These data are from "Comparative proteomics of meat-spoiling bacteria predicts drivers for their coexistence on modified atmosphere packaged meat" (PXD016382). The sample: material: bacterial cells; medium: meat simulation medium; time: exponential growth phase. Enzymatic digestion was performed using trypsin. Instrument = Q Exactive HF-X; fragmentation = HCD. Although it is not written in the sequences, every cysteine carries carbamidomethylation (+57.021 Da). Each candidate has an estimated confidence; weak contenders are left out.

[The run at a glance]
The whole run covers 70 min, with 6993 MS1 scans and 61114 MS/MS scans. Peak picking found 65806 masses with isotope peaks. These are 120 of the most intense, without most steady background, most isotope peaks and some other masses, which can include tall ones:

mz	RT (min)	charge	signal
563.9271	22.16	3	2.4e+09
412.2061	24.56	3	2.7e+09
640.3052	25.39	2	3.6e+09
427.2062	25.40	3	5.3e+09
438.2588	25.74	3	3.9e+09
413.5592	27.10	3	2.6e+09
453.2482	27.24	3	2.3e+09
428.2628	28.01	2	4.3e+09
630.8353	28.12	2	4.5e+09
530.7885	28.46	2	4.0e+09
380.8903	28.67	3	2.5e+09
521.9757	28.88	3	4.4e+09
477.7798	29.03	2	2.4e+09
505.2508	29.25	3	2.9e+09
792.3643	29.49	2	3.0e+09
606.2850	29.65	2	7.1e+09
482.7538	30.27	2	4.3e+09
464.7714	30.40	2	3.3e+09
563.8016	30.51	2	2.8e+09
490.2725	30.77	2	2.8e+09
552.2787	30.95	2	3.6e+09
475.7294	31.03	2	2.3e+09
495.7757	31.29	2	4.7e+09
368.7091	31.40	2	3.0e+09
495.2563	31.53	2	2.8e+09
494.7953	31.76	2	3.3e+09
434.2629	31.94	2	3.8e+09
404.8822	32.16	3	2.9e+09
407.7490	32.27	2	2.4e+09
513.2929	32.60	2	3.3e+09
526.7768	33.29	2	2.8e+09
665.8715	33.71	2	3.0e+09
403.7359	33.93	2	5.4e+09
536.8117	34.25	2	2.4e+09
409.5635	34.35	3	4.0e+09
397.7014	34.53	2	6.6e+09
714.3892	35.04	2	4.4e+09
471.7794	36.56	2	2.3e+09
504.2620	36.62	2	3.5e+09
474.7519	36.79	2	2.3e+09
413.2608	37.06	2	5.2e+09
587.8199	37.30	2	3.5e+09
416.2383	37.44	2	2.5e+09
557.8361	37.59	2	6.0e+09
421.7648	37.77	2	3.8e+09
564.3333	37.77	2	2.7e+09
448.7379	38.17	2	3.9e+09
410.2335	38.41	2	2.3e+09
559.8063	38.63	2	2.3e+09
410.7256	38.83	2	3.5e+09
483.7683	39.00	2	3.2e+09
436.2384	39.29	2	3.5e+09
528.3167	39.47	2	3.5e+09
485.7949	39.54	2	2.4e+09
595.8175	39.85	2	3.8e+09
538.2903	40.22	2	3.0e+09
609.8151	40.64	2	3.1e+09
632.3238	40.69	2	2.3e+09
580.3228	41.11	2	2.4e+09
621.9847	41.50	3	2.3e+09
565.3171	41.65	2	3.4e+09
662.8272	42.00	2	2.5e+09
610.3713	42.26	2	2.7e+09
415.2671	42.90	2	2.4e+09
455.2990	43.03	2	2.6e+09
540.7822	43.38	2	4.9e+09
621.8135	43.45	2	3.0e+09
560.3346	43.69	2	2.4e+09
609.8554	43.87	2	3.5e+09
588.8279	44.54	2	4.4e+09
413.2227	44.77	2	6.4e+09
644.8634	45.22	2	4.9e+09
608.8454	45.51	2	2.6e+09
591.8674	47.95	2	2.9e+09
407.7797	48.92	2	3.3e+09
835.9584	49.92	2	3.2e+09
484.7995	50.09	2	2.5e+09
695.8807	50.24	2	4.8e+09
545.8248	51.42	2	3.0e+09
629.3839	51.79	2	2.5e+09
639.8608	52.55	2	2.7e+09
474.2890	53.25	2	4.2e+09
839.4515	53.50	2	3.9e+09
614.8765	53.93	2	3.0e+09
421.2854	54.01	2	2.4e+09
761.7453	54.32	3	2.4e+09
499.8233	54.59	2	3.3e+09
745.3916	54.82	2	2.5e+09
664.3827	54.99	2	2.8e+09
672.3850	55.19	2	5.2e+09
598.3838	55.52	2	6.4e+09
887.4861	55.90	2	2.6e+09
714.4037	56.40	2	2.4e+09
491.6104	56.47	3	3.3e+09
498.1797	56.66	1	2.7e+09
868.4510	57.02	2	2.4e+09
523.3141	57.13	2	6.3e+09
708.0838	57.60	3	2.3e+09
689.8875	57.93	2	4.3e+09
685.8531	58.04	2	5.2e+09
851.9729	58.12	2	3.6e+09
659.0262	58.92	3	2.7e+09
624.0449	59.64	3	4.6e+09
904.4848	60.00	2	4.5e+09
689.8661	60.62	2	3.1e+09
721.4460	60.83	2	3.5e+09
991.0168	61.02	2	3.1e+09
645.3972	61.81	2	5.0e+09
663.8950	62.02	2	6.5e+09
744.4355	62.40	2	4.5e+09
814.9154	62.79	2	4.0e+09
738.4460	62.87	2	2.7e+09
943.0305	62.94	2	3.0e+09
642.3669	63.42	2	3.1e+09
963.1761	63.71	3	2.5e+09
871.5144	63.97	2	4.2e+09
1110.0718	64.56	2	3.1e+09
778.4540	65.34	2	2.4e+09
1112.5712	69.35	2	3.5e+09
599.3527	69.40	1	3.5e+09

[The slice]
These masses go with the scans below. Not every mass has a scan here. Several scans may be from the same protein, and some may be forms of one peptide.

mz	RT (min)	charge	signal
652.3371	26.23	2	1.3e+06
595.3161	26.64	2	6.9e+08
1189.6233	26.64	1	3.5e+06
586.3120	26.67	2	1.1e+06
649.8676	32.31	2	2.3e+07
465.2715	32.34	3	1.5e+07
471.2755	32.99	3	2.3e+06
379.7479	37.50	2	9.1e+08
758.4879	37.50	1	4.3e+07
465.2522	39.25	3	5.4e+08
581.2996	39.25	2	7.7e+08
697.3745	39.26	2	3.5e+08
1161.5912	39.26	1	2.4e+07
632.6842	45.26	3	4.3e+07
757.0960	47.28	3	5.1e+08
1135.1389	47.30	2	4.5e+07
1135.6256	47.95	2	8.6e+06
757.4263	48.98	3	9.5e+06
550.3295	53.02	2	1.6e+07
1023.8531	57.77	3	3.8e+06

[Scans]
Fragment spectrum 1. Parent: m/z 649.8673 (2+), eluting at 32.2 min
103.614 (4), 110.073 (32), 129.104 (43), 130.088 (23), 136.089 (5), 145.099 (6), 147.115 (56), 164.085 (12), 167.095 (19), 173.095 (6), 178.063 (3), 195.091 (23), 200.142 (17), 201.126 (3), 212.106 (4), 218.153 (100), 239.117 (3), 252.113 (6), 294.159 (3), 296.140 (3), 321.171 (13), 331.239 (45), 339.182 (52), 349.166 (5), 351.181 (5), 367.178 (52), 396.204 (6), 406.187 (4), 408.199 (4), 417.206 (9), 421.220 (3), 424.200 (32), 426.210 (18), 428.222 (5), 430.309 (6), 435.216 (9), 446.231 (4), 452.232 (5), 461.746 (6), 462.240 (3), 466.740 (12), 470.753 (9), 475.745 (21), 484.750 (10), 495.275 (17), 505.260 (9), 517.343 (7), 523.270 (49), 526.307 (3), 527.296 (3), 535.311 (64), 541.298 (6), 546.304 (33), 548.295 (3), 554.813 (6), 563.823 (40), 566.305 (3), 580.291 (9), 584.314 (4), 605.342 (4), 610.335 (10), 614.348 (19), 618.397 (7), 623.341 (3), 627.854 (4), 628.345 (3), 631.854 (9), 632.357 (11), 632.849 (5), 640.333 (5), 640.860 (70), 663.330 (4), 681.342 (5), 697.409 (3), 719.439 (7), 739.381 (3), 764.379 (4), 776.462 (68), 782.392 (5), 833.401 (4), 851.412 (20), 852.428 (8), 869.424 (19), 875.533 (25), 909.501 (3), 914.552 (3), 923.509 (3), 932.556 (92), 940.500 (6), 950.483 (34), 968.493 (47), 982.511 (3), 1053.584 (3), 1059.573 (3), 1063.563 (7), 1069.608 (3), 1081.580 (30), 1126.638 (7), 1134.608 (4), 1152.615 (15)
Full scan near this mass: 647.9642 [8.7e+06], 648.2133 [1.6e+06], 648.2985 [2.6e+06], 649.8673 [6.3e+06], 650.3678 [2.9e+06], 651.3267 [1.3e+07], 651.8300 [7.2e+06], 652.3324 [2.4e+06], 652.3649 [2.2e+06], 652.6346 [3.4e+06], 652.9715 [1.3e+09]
Peak annotations:
mz,ion
110.073,imm H
129.104,y1-H2O
130.088,y1-NH3
145.099,a2
147.115,y1
167.095,internal GH-CO
173.095,b2
195.091,internal GH
200.142,y2-H2O
201.126,y2-NH3
212.106,b3-H2O
218.153,y2
252.113,internal GHG
294.159,internal HGV
296.140,internal TGH
331.239,y3
339.182,a4
349.166,b4-H2O
351.181,internal GHGV
367.178,b4
396.204,a5
406.187,b5-H2O
424.200,b5
426.210,b10-H2O^2
430.309,y4
435.216,b10^2
475.745,b11-H2O^2
484.750,b11^2
495.275,a6
505.260,b6-H2O
517.343,y5
523.270,b6
526.307,y11-H2O^2
535.311,y11^2
541.298,b12^2
554.813,y12-H2O^2
563.823,y12^2
580.291,b7
605.342,y13-H2O^2
614.348,y13^2
618.397,y6
640.860,precursor-H2O^2
663.330,b8-H2O
681.342,b8
719.439,y7
764.379,b9-H2O
776.462,y8
782.392,b9
851.412,b10-H2O
869.424,b10
875.533,y9
914.552,y10-H2O
932.556,y10
940.500,a11
950.483,b11-H2O
968.493,b11
1053.584,a12
1063.563,b12-H2O
1069.608,y11
1081.580,b12
1126.638,y12
1134.608,b13-H2O
1152.615,b13
Best match: ATGHGVGTTSVIAK (confidence 99%)
Source protein: Pyruvate kinase (pyk, A0A2R8A0K1)

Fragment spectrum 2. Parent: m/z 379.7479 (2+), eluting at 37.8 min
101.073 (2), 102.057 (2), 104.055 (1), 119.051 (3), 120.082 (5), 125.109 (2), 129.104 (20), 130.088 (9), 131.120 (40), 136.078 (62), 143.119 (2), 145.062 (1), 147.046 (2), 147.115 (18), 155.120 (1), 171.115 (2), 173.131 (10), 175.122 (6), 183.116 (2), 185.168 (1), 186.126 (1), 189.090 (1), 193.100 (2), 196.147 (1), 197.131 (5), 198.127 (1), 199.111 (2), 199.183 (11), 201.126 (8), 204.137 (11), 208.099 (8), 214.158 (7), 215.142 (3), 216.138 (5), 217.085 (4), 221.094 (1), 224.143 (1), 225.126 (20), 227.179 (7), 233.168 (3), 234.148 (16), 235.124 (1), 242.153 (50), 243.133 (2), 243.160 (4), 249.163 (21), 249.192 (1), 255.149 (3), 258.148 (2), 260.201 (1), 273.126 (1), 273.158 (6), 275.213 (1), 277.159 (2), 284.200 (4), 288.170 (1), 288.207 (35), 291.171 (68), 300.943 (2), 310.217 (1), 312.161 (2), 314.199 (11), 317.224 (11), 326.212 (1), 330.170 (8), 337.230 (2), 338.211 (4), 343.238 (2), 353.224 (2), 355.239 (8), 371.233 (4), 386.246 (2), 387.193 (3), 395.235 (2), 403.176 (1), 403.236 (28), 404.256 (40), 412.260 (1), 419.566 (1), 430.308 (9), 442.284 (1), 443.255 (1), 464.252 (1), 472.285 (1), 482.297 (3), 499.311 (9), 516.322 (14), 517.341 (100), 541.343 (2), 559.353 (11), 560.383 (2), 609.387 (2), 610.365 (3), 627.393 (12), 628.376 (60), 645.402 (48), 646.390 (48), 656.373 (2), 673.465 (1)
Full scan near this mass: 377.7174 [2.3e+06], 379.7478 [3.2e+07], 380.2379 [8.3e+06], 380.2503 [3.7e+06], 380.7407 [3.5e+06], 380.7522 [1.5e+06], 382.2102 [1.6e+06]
Peak annotations:
mz,ion
101.073,imm Q
129.104,y1-H2O
130.088,y1-NH3
143.119,internal IG-CO
145.062,internal GS
147.115,y1
171.115,internal IG
199.183,internal LI-CO
214.158,a2
216.138,y2-H2O
224.143,b2-H2O
225.126,b2-NH3
227.179,internal LI
234.148,y2
242.153,b2
258.148,internal IGS
273.158,y3-H2O
284.200,internal LIG
291.171,y3
314.199,y6-H2O^2
337.230,b3-H2O
338.211,b3-NH3
355.239,b3
371.233,precursor-NH3^2
386.246,y4-H2O
404.256,y4
412.260,internal QLIG
517.341,y5
627.393,y6-H2O
628.376,y6-NH3
645.402,y6
Best match: IQLIGSK (confidence 99%)
Source protein: Pyruvate kinase (pyk, A0A2R8A0K1)

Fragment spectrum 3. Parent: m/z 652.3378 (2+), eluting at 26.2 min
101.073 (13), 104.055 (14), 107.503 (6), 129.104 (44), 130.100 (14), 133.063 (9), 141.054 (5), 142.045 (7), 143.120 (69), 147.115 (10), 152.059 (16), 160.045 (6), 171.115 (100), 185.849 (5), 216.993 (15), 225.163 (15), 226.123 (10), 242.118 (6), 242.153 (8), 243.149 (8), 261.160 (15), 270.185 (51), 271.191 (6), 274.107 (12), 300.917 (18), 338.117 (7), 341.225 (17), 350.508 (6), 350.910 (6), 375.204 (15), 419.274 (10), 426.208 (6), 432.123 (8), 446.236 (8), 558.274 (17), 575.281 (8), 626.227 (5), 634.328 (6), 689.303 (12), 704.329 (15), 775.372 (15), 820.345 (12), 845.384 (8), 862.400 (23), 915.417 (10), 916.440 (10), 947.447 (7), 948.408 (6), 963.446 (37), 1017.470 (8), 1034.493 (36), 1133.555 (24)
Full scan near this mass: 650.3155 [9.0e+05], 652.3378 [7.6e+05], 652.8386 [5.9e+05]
Peak annotations:
mz,ion
133.063,y1
143.120,a2
171.115,b2
243.149,y2-H2O
261.160,y2
270.185,b3
341.225,b4
375.204,y3
446.236,y4
558.274,y11-H2O^2
575.281,y5
704.329,y6
775.372,y7
845.384,y8-NH3
862.400,y8
963.446,y9
1017.470,y10-NH3
1034.493,y10
1133.555,y11
Best match: AVVATSAEEANKN (confidence 99%)
Source protein: Pyruvate kinase (pyk, A0A2R8A0K1)

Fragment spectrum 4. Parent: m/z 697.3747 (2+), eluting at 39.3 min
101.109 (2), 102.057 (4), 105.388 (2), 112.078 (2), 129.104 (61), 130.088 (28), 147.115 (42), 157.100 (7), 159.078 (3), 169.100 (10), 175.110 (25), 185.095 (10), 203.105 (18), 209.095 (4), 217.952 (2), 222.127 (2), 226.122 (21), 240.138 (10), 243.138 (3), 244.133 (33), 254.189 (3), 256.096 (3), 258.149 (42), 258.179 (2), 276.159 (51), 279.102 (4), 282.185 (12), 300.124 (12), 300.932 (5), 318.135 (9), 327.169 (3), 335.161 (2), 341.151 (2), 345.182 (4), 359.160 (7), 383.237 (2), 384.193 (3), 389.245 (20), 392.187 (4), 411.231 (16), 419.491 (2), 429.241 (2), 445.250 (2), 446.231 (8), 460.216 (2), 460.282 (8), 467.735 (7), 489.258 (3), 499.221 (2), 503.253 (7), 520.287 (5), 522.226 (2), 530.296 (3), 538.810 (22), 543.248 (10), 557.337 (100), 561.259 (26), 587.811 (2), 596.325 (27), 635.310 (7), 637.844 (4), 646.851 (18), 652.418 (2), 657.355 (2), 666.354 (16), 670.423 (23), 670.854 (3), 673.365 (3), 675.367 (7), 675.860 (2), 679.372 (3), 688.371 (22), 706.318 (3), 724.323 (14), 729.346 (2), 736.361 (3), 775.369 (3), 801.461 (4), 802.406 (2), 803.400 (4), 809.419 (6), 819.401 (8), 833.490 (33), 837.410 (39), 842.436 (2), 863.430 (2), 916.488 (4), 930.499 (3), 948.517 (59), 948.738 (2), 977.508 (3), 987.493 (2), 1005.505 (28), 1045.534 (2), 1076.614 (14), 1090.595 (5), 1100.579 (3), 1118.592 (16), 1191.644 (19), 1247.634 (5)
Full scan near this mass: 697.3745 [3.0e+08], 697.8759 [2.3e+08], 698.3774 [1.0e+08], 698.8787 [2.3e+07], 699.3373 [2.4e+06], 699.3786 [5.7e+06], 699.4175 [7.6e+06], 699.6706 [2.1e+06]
Peak annotations:
mz,ion
101.109,imm K
102.057,imm E
129.104,y1-H2O
130.088,y1-NH3
147.115,y1
169.100,internal PA
175.110,a2
185.095,b2-H2O
203.105,b2
243.138,internal IE
244.133,internal DK
258.149,y2-H2O
276.159,y2
279.102,internal DY
282.185,internal LPA
300.124,b3-H2O
318.135,b3
327.169,internal TDK-H2O
345.182,internal TDK
359.160,internal DKD
389.245,y3
392.187,internal DYL
411.231,internal PAIE
445.250,internal YLPA
446.231,b4
460.282,y4
467.735,b8^2
503.253,b9^2
520.287,internal KDYL
522.226,internal DKDY
530.296,y9-NH3^2
538.810,y9^2
543.248,b5-H2O
557.337,y5
561.259,b5
587.811,y10-NH3^2
596.325,y10^2
637.844,y11-H2O^2
646.851,y11^2
652.418,y6-H2O
670.423,y6
688.371,precursor-H2O^2
706.318,b6-H2O
724.323,b6
809.419,a7
819.401,b7-H2O
833.490,y7
837.410,b7
930.499,y8-H2O
948.517,y8
977.508,a9
987.493,b9-H2O
1005.505,b9
1076.614,y9
1090.595,a10
1100.579,b10-H2O
1118.592,b10
1191.644,y10
1247.634,b11
Best match: TTDKDYLPAIEK (confidence 99%)
Source protein: Pyruvate kinase (pyk, A0A2R8A0K1)

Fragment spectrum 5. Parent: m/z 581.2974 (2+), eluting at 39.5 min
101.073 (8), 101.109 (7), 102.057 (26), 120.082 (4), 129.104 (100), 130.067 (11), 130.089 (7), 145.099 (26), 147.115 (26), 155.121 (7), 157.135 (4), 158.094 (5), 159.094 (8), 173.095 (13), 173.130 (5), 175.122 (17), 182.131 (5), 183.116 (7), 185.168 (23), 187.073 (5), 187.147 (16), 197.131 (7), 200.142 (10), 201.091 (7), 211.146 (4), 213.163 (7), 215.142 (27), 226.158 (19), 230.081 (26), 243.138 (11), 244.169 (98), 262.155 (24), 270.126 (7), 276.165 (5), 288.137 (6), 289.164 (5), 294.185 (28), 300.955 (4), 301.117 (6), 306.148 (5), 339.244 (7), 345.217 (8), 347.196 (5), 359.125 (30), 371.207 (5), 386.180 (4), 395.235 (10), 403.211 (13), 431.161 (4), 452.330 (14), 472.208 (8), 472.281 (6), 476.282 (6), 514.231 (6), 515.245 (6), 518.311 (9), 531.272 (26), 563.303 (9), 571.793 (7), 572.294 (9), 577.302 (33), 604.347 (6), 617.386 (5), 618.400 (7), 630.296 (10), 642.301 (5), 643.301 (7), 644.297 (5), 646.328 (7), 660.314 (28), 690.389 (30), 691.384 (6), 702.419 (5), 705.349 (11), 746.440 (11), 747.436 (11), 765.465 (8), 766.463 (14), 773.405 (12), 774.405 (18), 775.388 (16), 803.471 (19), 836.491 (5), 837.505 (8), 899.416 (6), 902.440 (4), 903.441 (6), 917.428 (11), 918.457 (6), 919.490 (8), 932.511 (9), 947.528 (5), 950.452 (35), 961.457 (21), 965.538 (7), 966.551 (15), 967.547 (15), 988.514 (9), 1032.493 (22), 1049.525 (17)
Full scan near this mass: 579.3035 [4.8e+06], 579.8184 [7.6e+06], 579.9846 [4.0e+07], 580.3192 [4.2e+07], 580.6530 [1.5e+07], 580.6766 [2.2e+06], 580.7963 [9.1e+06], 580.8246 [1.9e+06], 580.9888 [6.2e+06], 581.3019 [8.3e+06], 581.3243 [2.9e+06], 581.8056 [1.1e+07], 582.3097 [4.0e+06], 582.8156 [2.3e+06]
Peak annotations:
mz,ion
102.057,imm E
158.094,y1-NH3
175.122,y1
230.081,b2
262.155,y2
359.125,b3
472.208,b4
572.294,precursor-H2O^2
577.302,y5
690.389,y6
803.471,y7
932.511,y8
Best match: NDELITVDSR (confidence 90%); alternatively KAWEDWTPK selected as M+1 (confidence 5%)
Different peptides fit this precursor.
Source protein: Pyruvate kinase (pyk, A0A2R8A0K1)
Likely also present: KPILPSEAELEQNNR (3+), giving b2 226.158, y2 289.164, b3 339.244, y3 403.211, b4 452.330, y4 531.272, y5 660.314, b7 765.465, y6 773.405, y7 902.440, b9 965.538

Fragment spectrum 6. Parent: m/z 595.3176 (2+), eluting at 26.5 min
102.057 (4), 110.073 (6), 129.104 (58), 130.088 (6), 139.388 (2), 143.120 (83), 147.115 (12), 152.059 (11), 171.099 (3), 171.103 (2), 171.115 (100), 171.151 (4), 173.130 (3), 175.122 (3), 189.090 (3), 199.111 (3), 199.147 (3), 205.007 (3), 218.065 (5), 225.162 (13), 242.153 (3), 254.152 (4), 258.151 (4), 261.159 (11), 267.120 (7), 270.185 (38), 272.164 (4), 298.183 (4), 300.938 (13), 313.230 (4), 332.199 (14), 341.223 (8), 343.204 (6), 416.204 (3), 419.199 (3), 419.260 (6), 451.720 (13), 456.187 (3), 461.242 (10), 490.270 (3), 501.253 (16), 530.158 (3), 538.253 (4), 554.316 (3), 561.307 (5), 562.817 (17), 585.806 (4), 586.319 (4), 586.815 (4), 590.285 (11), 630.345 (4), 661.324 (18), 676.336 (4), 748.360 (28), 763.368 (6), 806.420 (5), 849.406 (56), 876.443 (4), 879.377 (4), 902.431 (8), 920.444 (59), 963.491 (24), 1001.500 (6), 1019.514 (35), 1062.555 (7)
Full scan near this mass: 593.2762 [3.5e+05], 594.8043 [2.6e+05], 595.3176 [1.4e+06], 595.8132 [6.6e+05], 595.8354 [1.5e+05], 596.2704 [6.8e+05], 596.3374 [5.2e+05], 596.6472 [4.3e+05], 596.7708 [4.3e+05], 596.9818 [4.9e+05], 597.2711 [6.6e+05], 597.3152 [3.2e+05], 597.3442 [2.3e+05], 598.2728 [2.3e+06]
Relative to scan 3, this peptide measures about 114.04 Da lighter. The peaks in common include that scan's b2, b3 and b4. Moved by the same mass: scan 3's y2 to 147.115 (y1 here), y3 to 261.159 (y2 here), y4 to 332.199 (y3 here), y5 to 461.242 (y4 here), y6 to 590.285 (y5 here).
Peak annotations:
mz,ion
102.057,imm E
129.104,y1-H2O
130.088,y1-NH3
143.120,a2
147.115,y1
171.115,b2
171.151,internal VV-CO
189.090,internal TS
199.147,internal VV
254.152,internal VAT-H2O
261.159,y2
270.185,b3
272.164,internal VAT
313.230,a4
332.199,y3
341.223,b4
416.204,y8-H2O^2
451.720,y9-H2O^2
461.242,y4
501.253,y10-H2O^2
590.285,y5
661.324,y6
748.360,y7
849.406,y8
902.431,y9-H2O
920.444,y9
1001.500,y10-H2O
1019.514,y10
Best match: AVVATSAEEANK (confidence 99%)
Source protein: Pyruvate kinase (pyk, A0A2R8A0K1)

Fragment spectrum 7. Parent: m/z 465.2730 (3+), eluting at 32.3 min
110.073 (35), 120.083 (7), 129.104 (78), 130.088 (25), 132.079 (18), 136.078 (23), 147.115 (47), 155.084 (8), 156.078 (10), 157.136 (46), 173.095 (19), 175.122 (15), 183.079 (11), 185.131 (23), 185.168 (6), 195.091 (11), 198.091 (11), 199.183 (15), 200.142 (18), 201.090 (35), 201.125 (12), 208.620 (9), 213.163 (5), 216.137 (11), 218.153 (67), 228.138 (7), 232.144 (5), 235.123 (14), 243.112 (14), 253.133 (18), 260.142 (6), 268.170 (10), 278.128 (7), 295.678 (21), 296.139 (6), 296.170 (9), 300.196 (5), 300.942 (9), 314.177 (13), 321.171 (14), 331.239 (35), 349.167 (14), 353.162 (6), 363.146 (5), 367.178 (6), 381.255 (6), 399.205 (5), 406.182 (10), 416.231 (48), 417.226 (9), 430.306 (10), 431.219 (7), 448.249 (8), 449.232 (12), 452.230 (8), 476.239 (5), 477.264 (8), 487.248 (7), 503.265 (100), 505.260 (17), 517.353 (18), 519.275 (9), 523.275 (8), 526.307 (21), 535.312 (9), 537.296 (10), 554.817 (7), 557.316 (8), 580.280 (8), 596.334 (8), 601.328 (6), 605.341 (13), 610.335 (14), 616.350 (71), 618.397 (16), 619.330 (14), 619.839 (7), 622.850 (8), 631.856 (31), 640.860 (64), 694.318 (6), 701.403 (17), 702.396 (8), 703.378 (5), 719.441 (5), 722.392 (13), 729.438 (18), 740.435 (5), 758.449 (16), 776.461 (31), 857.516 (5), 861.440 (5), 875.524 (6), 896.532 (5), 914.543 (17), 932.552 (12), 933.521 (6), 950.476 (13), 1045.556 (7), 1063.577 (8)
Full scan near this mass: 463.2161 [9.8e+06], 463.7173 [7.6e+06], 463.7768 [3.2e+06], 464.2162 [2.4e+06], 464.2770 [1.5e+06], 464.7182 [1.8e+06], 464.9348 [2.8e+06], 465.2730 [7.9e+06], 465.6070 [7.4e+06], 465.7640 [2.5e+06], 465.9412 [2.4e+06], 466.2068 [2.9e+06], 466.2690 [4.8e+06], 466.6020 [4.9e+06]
Peak annotations:
mz,ion
110.073,imm H
129.104,y1-H2O
130.088,y1-NH3
147.115,y1
157.136,a2
185.131,b2
200.142,y2-H2O
201.125,y2-NH3
218.153,y2
260.142,b6^2
268.170,b3
278.128,internal T[Dehydrated]GH
300.196,internal SVI
331.239,y3
349.167,internal AT[Dehydrated]GH
430.306,y4
519.275,b6
526.307,y11-H2O^2
535.312,y11^2
554.817,y12-H2O^2
596.334,y13-H2O^2
605.341,y13^2
618.397,y6
631.856,y14-H2O^2
640.860,y14^2
719.441,y7
758.449,y8-H2O
776.461,y8
857.516,y9-H2O
914.543,y10-H2O
932.552,y10
1045.556,b12-H2O
1063.577,b12
Best match: LAT[Dehydrated]GHGVGTTSVIAK (confidence 25%); alternatively LATGHGVGT[Dehydrated]TSVIAK (confidence 20%)
Same sequence; the site is what is uncertain.
Source protein: Pyruvate kinase (pyk, A0A2R8A0K1), if the peptide is right

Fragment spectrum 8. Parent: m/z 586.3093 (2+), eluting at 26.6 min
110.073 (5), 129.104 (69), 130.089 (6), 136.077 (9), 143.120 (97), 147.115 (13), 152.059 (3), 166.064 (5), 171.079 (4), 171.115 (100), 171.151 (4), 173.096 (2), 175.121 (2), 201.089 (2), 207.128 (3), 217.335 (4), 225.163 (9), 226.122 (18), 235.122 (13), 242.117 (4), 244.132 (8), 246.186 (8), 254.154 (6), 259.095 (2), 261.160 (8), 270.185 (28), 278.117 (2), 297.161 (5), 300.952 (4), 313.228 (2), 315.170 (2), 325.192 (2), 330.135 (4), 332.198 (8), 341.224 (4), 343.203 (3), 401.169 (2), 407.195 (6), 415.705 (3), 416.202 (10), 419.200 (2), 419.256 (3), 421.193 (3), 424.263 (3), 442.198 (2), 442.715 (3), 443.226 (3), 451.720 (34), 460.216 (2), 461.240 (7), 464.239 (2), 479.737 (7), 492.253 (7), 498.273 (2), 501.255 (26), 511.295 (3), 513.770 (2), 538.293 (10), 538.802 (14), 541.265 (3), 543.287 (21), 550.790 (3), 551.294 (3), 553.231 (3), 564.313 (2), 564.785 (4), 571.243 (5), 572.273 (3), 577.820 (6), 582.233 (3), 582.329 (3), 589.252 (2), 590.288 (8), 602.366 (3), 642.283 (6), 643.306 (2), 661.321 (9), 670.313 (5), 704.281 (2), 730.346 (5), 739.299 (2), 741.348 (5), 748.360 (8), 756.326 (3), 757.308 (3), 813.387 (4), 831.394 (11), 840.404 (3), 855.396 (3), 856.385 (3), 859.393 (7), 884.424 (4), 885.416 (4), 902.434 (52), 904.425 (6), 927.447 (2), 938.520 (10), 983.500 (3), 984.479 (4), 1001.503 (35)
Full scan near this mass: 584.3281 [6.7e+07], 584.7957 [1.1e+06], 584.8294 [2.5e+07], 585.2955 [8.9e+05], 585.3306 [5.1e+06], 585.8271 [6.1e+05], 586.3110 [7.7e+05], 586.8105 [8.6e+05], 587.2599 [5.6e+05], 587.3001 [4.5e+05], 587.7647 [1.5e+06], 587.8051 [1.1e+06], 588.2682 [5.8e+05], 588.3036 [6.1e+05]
Against scan 6, the neutral mass is about 18.02 Da lighter. The peaks in common include scan 6's b4, y1, y2, y3, y4, y5, y6 and y7. Moved by the same mass: scan 6's y8 to 831.394, y9 to 902.434, y10 to 1001.503.
Peak annotations:
mz,ion
129.104,y1-H2O
130.089,y1-NH3
143.120,a2
147.115,y1
171.079,internal T[Dehydrated]S
171.115,b2
173.096,internal AE-CO
201.089,internal AE
242.117,internal AT[Dehydrated]S
244.132,y2-NH3
254.154,internal VAT[Dehydrated]
259.095,internal EE
261.160,y2
270.185,b3
313.228,a4
315.170,y3-NH3
330.135,internal AEE
332.198,y3
341.224,b4
401.169,internal AEEA
407.195,y8-H2O^2
416.202,y8^2
424.263,b5
442.715,y9-H2O^2
451.720,y9^2
461.240,y4
492.253,y10-H2O^2
501.255,y10^2
511.295,b6
550.790,y11^2
551.294,y11^2 isotope
572.273,y5-H2O
582.329,b7
590.288,y5
661.321,y6
730.346,y7-H2O
748.360,y7
813.387,y8-H2O
831.394,y8
884.424,y9-H2O
902.434,y9
983.500,y10-H2O
984.479,y10-NH3
1001.503,y10
Best match: AVVAT[Dehydrated]SAEEANK (confidence 80%); alternatively AVVATS[Dehydrated]AEEANK (confidence 10%)
Same sequence; the site is what is uncertain.
Source protein: Pyruvate kinase (pyk, A0A2R8A0K1)

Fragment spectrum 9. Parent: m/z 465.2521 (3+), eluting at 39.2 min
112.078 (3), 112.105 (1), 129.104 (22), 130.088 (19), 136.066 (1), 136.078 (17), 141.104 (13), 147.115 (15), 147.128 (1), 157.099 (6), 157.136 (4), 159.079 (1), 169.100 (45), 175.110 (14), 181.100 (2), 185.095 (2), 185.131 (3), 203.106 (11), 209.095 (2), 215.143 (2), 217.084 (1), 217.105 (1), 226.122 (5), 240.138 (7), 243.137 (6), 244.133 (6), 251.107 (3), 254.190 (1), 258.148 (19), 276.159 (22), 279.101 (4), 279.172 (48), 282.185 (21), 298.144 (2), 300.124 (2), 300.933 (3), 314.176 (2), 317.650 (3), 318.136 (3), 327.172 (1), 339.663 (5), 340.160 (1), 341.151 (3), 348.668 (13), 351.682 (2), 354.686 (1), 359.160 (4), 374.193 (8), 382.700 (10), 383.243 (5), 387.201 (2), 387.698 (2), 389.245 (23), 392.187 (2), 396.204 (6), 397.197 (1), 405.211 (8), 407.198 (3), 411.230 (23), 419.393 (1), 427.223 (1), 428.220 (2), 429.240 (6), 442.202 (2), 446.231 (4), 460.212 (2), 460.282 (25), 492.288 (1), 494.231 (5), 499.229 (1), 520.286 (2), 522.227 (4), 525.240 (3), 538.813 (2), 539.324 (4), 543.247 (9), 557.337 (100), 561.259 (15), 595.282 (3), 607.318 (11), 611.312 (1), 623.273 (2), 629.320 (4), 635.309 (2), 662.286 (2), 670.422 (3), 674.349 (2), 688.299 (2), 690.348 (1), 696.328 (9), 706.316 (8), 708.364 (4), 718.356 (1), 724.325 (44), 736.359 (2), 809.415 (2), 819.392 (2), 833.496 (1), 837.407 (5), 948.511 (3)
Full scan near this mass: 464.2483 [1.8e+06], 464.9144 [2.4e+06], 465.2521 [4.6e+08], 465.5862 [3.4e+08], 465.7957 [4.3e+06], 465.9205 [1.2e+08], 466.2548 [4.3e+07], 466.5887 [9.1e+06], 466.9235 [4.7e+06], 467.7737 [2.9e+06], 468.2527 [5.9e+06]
Same neutral mass as scan 4, in a different charge state and at about the same time. Recurring here: that scan's y2, y3, y4, y5, y6, y7, y8 and y9^2.
Peak annotations:
mz,ion
129.104,y1-H2O
130.088,y1-NH3
136.078,imm Y
141.104,internal PA-CO
147.115,y1
157.136,internal AI-CO
169.100,internal PA
175.110,a2
185.095,b2-H2O
185.131,internal AI
203.106,b2
215.143,internal IE-CO
217.084,internal TD
243.137,internal IE
244.133,internal DK
251.107,internal DY-CO
258.148,y2-H2O
276.159,y2
279.101,internal DY
279.172,y5^2
282.185,internal LPA
300.124,b3-H2O
314.176,internal AIE
318.136,b3
359.160,internal DKD
389.245,y3
392.187,internal DYL
407.198,internal KDY
411.230,internal PAIE
428.220,b4-H2O
446.231,b4
460.212,internal TDKD
460.282,y4
520.286,internal KDYL
522.227,internal DKDY
538.813,y9^2
539.324,y5-H2O
543.247,b5-H2O
557.337,y5
561.259,b5
670.422,y6
696.328,a6
706.316,b6-H2O
724.325,b6
809.415,a7
819.392,b7-H2O
833.496,y7
837.407,b7
948.511,y8
Best match: TTDKDYLPAIEK (confidence 99%)
Source protein: Pyruvate kinase (pyk, A0A2R8A0K1)

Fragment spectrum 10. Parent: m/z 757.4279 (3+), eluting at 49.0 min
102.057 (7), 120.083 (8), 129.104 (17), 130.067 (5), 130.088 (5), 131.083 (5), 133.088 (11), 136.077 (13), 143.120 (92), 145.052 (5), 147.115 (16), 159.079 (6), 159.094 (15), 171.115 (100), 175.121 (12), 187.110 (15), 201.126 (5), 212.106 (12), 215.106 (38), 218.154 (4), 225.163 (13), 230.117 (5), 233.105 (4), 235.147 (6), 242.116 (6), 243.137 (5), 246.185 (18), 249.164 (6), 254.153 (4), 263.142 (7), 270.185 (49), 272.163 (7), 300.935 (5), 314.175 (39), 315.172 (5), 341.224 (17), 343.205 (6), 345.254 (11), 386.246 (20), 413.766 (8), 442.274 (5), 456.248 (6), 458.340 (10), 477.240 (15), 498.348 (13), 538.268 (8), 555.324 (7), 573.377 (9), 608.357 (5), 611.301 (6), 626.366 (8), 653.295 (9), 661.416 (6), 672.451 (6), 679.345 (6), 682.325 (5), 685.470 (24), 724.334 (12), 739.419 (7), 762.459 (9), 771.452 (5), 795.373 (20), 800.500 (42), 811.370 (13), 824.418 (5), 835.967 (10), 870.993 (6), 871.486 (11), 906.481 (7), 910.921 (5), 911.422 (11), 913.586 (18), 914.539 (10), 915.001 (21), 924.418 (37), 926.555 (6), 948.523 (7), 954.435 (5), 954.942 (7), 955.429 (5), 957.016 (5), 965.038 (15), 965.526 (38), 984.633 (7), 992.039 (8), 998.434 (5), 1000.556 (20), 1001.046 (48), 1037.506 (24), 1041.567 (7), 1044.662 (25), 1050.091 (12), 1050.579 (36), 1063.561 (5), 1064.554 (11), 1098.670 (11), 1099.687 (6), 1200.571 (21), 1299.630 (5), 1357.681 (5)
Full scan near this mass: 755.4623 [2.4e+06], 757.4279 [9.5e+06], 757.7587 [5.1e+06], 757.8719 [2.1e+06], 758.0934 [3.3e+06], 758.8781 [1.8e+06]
Compared with scan 3, this peptide measures about 966.60 Da heavier. The peaks in common include scan 3's b2, b3 and b4.
Peak annotations:
mz,ion
102.057,imm E
129.104,y1-H2O
130.088,y1-NH3
131.083,internal SA-CO
143.120,a2
147.115,y1
159.079,internal SA
171.115,b2
246.185,y2
254.153,internal VAT-H2O
270.185,b3
272.163,internal VAT
315.172,internal AN[Deamidated]K
341.224,b4
345.254,y3
442.274,b5
458.340,y4
679.345,b14^2
685.470,y7
771.452,y15^2
800.500,y8
835.967,y16^2
871.486,y17^2
906.481,y18-NH3^2
913.586,y9
915.001,y18^2
957.016,y19-NH3^2
965.526,y19^2
984.633,y10
992.039,y20-H2O^2
1001.046,y20^2
1041.567,y21-H2O^2
1050.579,y21^2
1098.670,y11
1357.681,b14
Best match: AVVATSAEEAN[Deamidated]KNAIDGGILVVK (confidence 90%)
Source protein: Pyruvate kinase (pyk, A0A2R8A0K1)

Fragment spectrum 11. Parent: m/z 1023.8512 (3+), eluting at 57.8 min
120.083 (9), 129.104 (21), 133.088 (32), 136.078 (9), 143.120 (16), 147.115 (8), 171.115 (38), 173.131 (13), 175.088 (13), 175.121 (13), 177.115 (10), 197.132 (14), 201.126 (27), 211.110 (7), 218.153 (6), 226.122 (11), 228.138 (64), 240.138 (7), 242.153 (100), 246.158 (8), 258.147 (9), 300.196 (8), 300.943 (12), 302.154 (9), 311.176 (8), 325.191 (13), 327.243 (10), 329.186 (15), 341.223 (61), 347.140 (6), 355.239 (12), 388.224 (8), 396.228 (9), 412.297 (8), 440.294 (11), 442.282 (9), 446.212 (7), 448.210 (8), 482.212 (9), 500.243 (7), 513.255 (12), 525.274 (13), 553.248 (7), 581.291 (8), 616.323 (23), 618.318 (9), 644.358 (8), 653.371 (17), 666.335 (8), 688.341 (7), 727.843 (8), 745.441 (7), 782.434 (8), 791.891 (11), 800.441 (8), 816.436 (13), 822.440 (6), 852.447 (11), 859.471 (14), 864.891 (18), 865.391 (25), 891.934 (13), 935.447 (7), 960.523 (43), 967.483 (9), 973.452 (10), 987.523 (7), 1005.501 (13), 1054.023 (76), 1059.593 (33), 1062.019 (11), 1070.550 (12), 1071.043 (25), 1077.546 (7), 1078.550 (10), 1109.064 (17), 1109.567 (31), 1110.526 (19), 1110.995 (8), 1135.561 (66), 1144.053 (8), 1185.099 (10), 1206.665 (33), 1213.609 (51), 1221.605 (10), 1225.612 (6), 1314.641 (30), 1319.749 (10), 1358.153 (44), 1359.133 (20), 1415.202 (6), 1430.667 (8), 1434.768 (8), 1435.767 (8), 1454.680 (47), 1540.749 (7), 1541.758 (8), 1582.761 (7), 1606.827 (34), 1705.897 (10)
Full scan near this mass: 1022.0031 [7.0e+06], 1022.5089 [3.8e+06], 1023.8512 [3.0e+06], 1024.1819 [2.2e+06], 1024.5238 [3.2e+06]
Peak annotations:
mz,ion
120.083,imm F
136.078,imm Y
143.120,a2
171.115,b2
175.121,y1
242.153,b3
311.176,internal AEK-H2O
325.191,internal PQV
327.243,a4
329.186,internal AEK
347.140,internal SW[Oxidation]G
355.239,b4
396.228,internal PQVA
442.282,y4-H2O
446.212,internal SW[Oxidation]GV
525.274,internal PQVAE
653.371,internal PQVAEK
727.843,y13^2
782.434,b8-H2O
791.891,y14^2
800.441,b8
852.447,y7
891.934,y16^2
967.483,y8
1005.501,y18^2
1054.023,y19^2
1135.561,y20^2
1185.099,y21^2
1213.609,y22^2
1314.641,y23^2
1358.153,y24^2
1454.680,y13
1582.761,y14
Best match: GLALSW[Oxidation]GVYPQVAEKPSSTDDMFNLATR (confidence 75%)
Source protein: Pyruvate kinase (pyk, A0A2R8A0K1), if the peptide is right

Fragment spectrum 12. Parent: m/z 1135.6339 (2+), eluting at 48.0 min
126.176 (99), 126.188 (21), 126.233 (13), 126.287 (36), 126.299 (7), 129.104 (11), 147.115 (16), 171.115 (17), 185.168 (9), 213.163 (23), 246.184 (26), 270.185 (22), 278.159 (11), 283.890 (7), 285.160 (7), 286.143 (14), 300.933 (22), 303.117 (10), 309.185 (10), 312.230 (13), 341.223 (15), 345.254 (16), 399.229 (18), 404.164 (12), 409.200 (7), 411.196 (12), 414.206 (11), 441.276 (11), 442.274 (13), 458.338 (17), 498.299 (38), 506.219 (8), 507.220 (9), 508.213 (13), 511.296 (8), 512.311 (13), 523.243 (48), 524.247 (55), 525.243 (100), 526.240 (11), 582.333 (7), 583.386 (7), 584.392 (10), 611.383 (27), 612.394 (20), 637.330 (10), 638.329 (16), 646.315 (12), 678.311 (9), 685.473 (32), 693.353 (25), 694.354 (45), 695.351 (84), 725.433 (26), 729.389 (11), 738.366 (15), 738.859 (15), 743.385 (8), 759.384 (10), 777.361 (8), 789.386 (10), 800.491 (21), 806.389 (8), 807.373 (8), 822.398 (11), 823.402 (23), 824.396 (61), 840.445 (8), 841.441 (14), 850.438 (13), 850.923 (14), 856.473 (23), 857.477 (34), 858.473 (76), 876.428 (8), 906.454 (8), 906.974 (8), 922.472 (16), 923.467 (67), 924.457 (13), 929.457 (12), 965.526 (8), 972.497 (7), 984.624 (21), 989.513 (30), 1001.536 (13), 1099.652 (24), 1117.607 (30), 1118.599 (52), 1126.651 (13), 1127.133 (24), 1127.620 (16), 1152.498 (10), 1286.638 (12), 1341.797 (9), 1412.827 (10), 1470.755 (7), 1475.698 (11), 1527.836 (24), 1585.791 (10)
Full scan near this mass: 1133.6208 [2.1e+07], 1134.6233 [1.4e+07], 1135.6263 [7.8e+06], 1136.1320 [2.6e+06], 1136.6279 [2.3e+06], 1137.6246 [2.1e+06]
Same neutral mass as scan 10, in a different charge state. A modification may sit on another residue here, which would move the fragments between the two sites. The peaks in common include scan 10's y1, y2, y3, y4, y7, y8, y10 and y19^2.
Peak annotations:
mz,ion
129.104,y1-H2O
147.115,y1
171.115,b2
246.184,y2
270.185,b3
341.223,b4
345.254,y3
442.274,b5
458.338,y4
511.296,b6-H2O
582.333,b7-H2O
685.473,y7
729.389,b8
800.491,y8
906.974,b19^2
965.526,y19^2
984.624,y10
1099.652,y11
1286.638,b13
1341.797,y13
1412.827,y14
1470.755,b15
1585.791,b16
Best match: AVVATSAEEANKN[Deamidated]AIDGGILVVK (confidence 98%)
Source protein: Pyruvate kinase (pyk, A0A2R8A0K1)

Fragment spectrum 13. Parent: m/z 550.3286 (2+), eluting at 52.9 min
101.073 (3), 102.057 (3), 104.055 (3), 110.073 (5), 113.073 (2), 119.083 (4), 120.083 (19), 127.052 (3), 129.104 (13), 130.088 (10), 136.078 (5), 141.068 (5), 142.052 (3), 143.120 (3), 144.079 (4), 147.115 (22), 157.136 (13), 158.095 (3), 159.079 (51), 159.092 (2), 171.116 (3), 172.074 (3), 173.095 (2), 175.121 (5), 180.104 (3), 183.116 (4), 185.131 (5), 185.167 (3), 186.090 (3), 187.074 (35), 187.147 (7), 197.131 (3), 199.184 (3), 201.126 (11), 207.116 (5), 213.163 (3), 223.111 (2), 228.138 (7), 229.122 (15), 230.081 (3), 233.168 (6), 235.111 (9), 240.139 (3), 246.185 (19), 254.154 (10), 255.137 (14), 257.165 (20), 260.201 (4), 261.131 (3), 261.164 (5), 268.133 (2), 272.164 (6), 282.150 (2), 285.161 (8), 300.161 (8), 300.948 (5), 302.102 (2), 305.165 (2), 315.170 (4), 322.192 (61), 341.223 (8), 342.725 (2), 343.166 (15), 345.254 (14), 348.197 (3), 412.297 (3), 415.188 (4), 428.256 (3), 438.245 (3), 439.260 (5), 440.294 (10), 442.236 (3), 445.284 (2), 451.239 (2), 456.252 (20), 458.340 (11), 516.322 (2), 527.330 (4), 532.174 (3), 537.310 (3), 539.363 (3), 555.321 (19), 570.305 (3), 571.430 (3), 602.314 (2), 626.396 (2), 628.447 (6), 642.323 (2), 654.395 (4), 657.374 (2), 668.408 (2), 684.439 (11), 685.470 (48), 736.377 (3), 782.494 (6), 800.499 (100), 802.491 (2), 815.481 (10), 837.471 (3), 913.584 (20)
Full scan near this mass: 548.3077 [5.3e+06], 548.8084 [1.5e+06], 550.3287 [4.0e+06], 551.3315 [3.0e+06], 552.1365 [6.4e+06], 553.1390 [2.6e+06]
Against scan 12, this peptide measures about 1170.61 Da lighter. The peaks in common include scan 12's y1, y2, y3, y4, y7 and y8. Shifted by that mass: scan 12's b16 to 415.188 (b4 here).
Peak annotations:
mz,ion
129.104,y1-H2O
130.088,y1-NH3
143.120,internal GI-CO
147.115,y1
157.136,internal AI-CO
159.079,a2
171.116,internal GI
185.131,internal AI
185.167,internal LV-CO
187.074,b2
201.126,internal ID-CO
213.163,internal LV
228.138,internal GGI
229.122,internal ID
230.081,internal DGG
246.185,y2
272.164,a3
282.150,b3-H2O
300.161,b3
341.223,internal GGIL
343.166,internal IDGG
345.254,y3
415.188,b4
458.340,y4
571.430,y5
628.447,y6
642.323,b7
685.470,y7
782.494,y8-H2O
800.499,y8
913.584,y9
Best match: N[Deamidated]AIDGGILVVK (confidence 98%)
Source protein: Pyruvate kinase (pyk, A0A2R8A0K1)

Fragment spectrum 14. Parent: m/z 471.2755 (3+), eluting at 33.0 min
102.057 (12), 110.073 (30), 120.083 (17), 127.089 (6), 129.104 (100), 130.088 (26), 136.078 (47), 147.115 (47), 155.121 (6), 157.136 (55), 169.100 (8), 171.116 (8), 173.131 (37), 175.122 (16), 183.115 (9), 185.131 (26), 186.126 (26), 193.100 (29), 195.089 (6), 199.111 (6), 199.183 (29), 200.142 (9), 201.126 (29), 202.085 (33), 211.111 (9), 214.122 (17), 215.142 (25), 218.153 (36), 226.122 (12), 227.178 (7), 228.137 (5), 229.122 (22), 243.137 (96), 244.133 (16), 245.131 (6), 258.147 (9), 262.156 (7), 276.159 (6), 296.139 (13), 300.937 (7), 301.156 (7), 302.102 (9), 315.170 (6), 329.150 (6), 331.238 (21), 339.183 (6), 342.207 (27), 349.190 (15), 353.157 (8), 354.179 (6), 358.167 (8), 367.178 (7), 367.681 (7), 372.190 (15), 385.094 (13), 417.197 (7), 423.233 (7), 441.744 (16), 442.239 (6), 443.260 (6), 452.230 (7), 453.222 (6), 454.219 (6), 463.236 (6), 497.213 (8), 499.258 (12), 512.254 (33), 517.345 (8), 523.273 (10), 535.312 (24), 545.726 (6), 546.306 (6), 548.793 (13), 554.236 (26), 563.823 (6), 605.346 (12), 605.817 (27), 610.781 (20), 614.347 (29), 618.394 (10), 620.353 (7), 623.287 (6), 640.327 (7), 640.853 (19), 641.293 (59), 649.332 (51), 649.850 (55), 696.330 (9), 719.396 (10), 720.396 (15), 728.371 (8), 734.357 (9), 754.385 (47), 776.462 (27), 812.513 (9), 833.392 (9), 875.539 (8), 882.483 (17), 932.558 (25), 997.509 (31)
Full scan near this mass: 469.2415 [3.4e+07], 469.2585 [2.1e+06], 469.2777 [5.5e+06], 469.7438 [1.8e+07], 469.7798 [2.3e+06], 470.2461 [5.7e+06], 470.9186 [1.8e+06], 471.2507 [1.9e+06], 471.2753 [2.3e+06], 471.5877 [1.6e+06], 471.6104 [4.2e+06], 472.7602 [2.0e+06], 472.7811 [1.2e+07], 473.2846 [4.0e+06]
Against scan 1, the neutral mass is about 113.08 Da heavier. The peaks in common include that scan's y5, y6, y8, y9, y10, y11^2, y12^2 and y13^2.
Peak annotations:
mz,ion
110.073,imm H
129.104,y1-H2O
130.088,y1-NH3
147.115,y1
157.136,a2
185.131,b2
200.142,y2-H2O
201.126,y2-NH3
214.122,internal GVG
218.153,y2
258.147,internal VGT
296.139,internal TGH
331.238,y3
367.178,internal ATGH
517.345,y5
535.312,y11^2
563.823,y12^2
605.346,y13-H2O^2
614.347,y13^2
618.394,y6
776.462,y8
875.539,y9
932.558,y10
Best match: LATGHGVGTTSVIAK (confidence 99%)
Source protein: Pyruvate kinase (pyk, A0A2R8A0K1)
Likely also present: LSNVDKIEYSSR (3+), giving y1 175.122, y2 262.156, b3 315.170, y3 349.190, y4 512.254, y6 754.385, y7 882.483, y8 997.509

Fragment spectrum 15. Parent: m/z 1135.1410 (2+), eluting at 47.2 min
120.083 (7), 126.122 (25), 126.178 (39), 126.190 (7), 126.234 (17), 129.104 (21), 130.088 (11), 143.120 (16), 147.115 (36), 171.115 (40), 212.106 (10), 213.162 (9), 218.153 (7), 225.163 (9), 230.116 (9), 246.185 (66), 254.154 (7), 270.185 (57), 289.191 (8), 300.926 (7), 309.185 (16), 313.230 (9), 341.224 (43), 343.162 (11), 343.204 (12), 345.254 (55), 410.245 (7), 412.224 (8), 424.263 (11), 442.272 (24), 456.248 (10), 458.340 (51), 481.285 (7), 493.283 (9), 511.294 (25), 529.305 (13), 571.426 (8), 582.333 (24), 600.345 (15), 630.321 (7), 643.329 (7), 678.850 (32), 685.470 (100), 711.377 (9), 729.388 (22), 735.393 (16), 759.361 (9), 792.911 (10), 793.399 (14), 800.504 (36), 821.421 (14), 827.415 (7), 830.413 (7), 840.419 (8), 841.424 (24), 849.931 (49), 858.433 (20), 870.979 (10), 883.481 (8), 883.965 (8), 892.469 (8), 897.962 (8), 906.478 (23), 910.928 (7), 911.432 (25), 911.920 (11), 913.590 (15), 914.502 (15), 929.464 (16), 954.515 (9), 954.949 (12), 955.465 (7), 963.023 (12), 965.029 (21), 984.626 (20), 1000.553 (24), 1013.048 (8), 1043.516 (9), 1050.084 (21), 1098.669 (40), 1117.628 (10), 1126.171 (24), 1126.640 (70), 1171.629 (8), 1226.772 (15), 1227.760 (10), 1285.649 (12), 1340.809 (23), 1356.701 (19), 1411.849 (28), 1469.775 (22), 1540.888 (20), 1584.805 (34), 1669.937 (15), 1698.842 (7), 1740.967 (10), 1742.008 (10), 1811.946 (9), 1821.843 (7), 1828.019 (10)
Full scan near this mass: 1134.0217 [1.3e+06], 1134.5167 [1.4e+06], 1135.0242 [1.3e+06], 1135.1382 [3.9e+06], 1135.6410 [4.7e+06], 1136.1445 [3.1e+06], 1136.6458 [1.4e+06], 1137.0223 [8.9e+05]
Against scan 12, the neutral mass is about 0.99 Da lighter. Recurring here: scan 12's b8, y1, y2, y3, y4, y7, y8 and y10. Moved by the same mass, divided by the ion's charge: scan 12's b13 to 1285.649, b15 to 1469.775, b16 to 1584.805, b19^2 to 906.478, y11 to 1098.669.
Peak annotations:
mz,ion
129.104,y1-H2O
130.088,y1-NH3
143.120,a2
147.115,y1
171.115,b2
213.162,internal LV
246.185,y2
270.185,b3
313.230,a4
341.224,b4
345.254,y3
424.263,b5-H2O
442.272,b5
458.340,y4
511.294,b6-H2O
529.305,b6
571.426,y5
582.333,b7-H2O
600.345,b7
643.329,b13^2
678.850,b14^2
685.470,y7
711.377,b8-H2O
729.388,b8
735.393,b15^2
792.911,b16^2
800.504,y8
821.421,b17^2
840.419,b9-H2O
841.424,b18-NH3^2
849.931,b18^2
858.433,b9
897.962,b19-NH3^2
906.478,b19^2
913.590,y9
914.502,y18^2
929.464,b10
963.023,b20^2
965.029,y19^2
984.626,y10
1000.553,y20^2
1043.516,b11
1050.084,y21^2
1098.669,y11
1226.772,y12
1285.649,b13
1340.809,y13
1356.701,b14
1411.849,y14
1469.775,b15
1540.888,y15
1584.805,b16
1669.937,y16
1698.842,b18
1740.967,y17
1811.946,b19
1828.019,y18
Best match: AVVATSAEEANKNAIDGGILVVK (confidence 99%)
Source protein: Pyruvate kinase (pyk, A0A2R8A0K1)

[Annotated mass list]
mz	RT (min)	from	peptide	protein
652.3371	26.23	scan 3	AVVATSAEEANKN	pyk
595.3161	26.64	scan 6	AVVATSAEEANK	pyk
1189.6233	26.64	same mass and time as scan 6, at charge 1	AVVATSAEEANK	pyk
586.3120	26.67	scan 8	AVVAT[Dehydrated]SAEEANK (site uncertain)	pyk
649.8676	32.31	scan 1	ATGHGVGTTSVIAK	pyk
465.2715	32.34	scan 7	LAT[Dehydrated]GHGVGTTSVIAK (only a guess)	pyk, if the peptide is right
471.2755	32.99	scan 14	LATGHGVGTTSVIAK	pyk
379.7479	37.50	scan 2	IQLIGSK	pyk
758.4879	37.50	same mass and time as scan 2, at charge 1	IQLIGSK	pyk
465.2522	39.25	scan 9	TTDKDYLPAIEK	pyk
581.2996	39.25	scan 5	NDELITVDSR	pyk
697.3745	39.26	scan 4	TTDKDYLPAIEK	pyk
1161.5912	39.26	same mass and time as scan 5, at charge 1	NDELITVDSR	pyk
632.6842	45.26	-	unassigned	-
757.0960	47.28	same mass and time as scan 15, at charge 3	AVVATSAEEANKNAIDGGILVVK	pyk
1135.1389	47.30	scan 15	AVVATSAEEANKNAIDGGILVVK	pyk
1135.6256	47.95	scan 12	AVVATSAEEANKN[Deamidated]AIDGGILVVK	pyk
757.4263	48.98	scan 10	AVVATSAEEAN[Deamidated]KNAIDGGILVVK	pyk
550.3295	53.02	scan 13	N[Deamidated]AIDGGILVVK	pyk
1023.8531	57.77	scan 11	GLALSW[Oxidation]GVYPQVAEKPSSTDDMFNLATR (uncertain)	pyk, if the peptide is right

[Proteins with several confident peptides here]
- Scans 1, 2, 3, 4, 5, 6, 8, 9, 10, 12, 13, 14 and 15: 9 peptides of Pyruvate kinase (pyk, A0A2R8A0K1). These scans cover residues 469-525 and 564-573 of its 585 residues. Scans 7 and 11 may belong here too.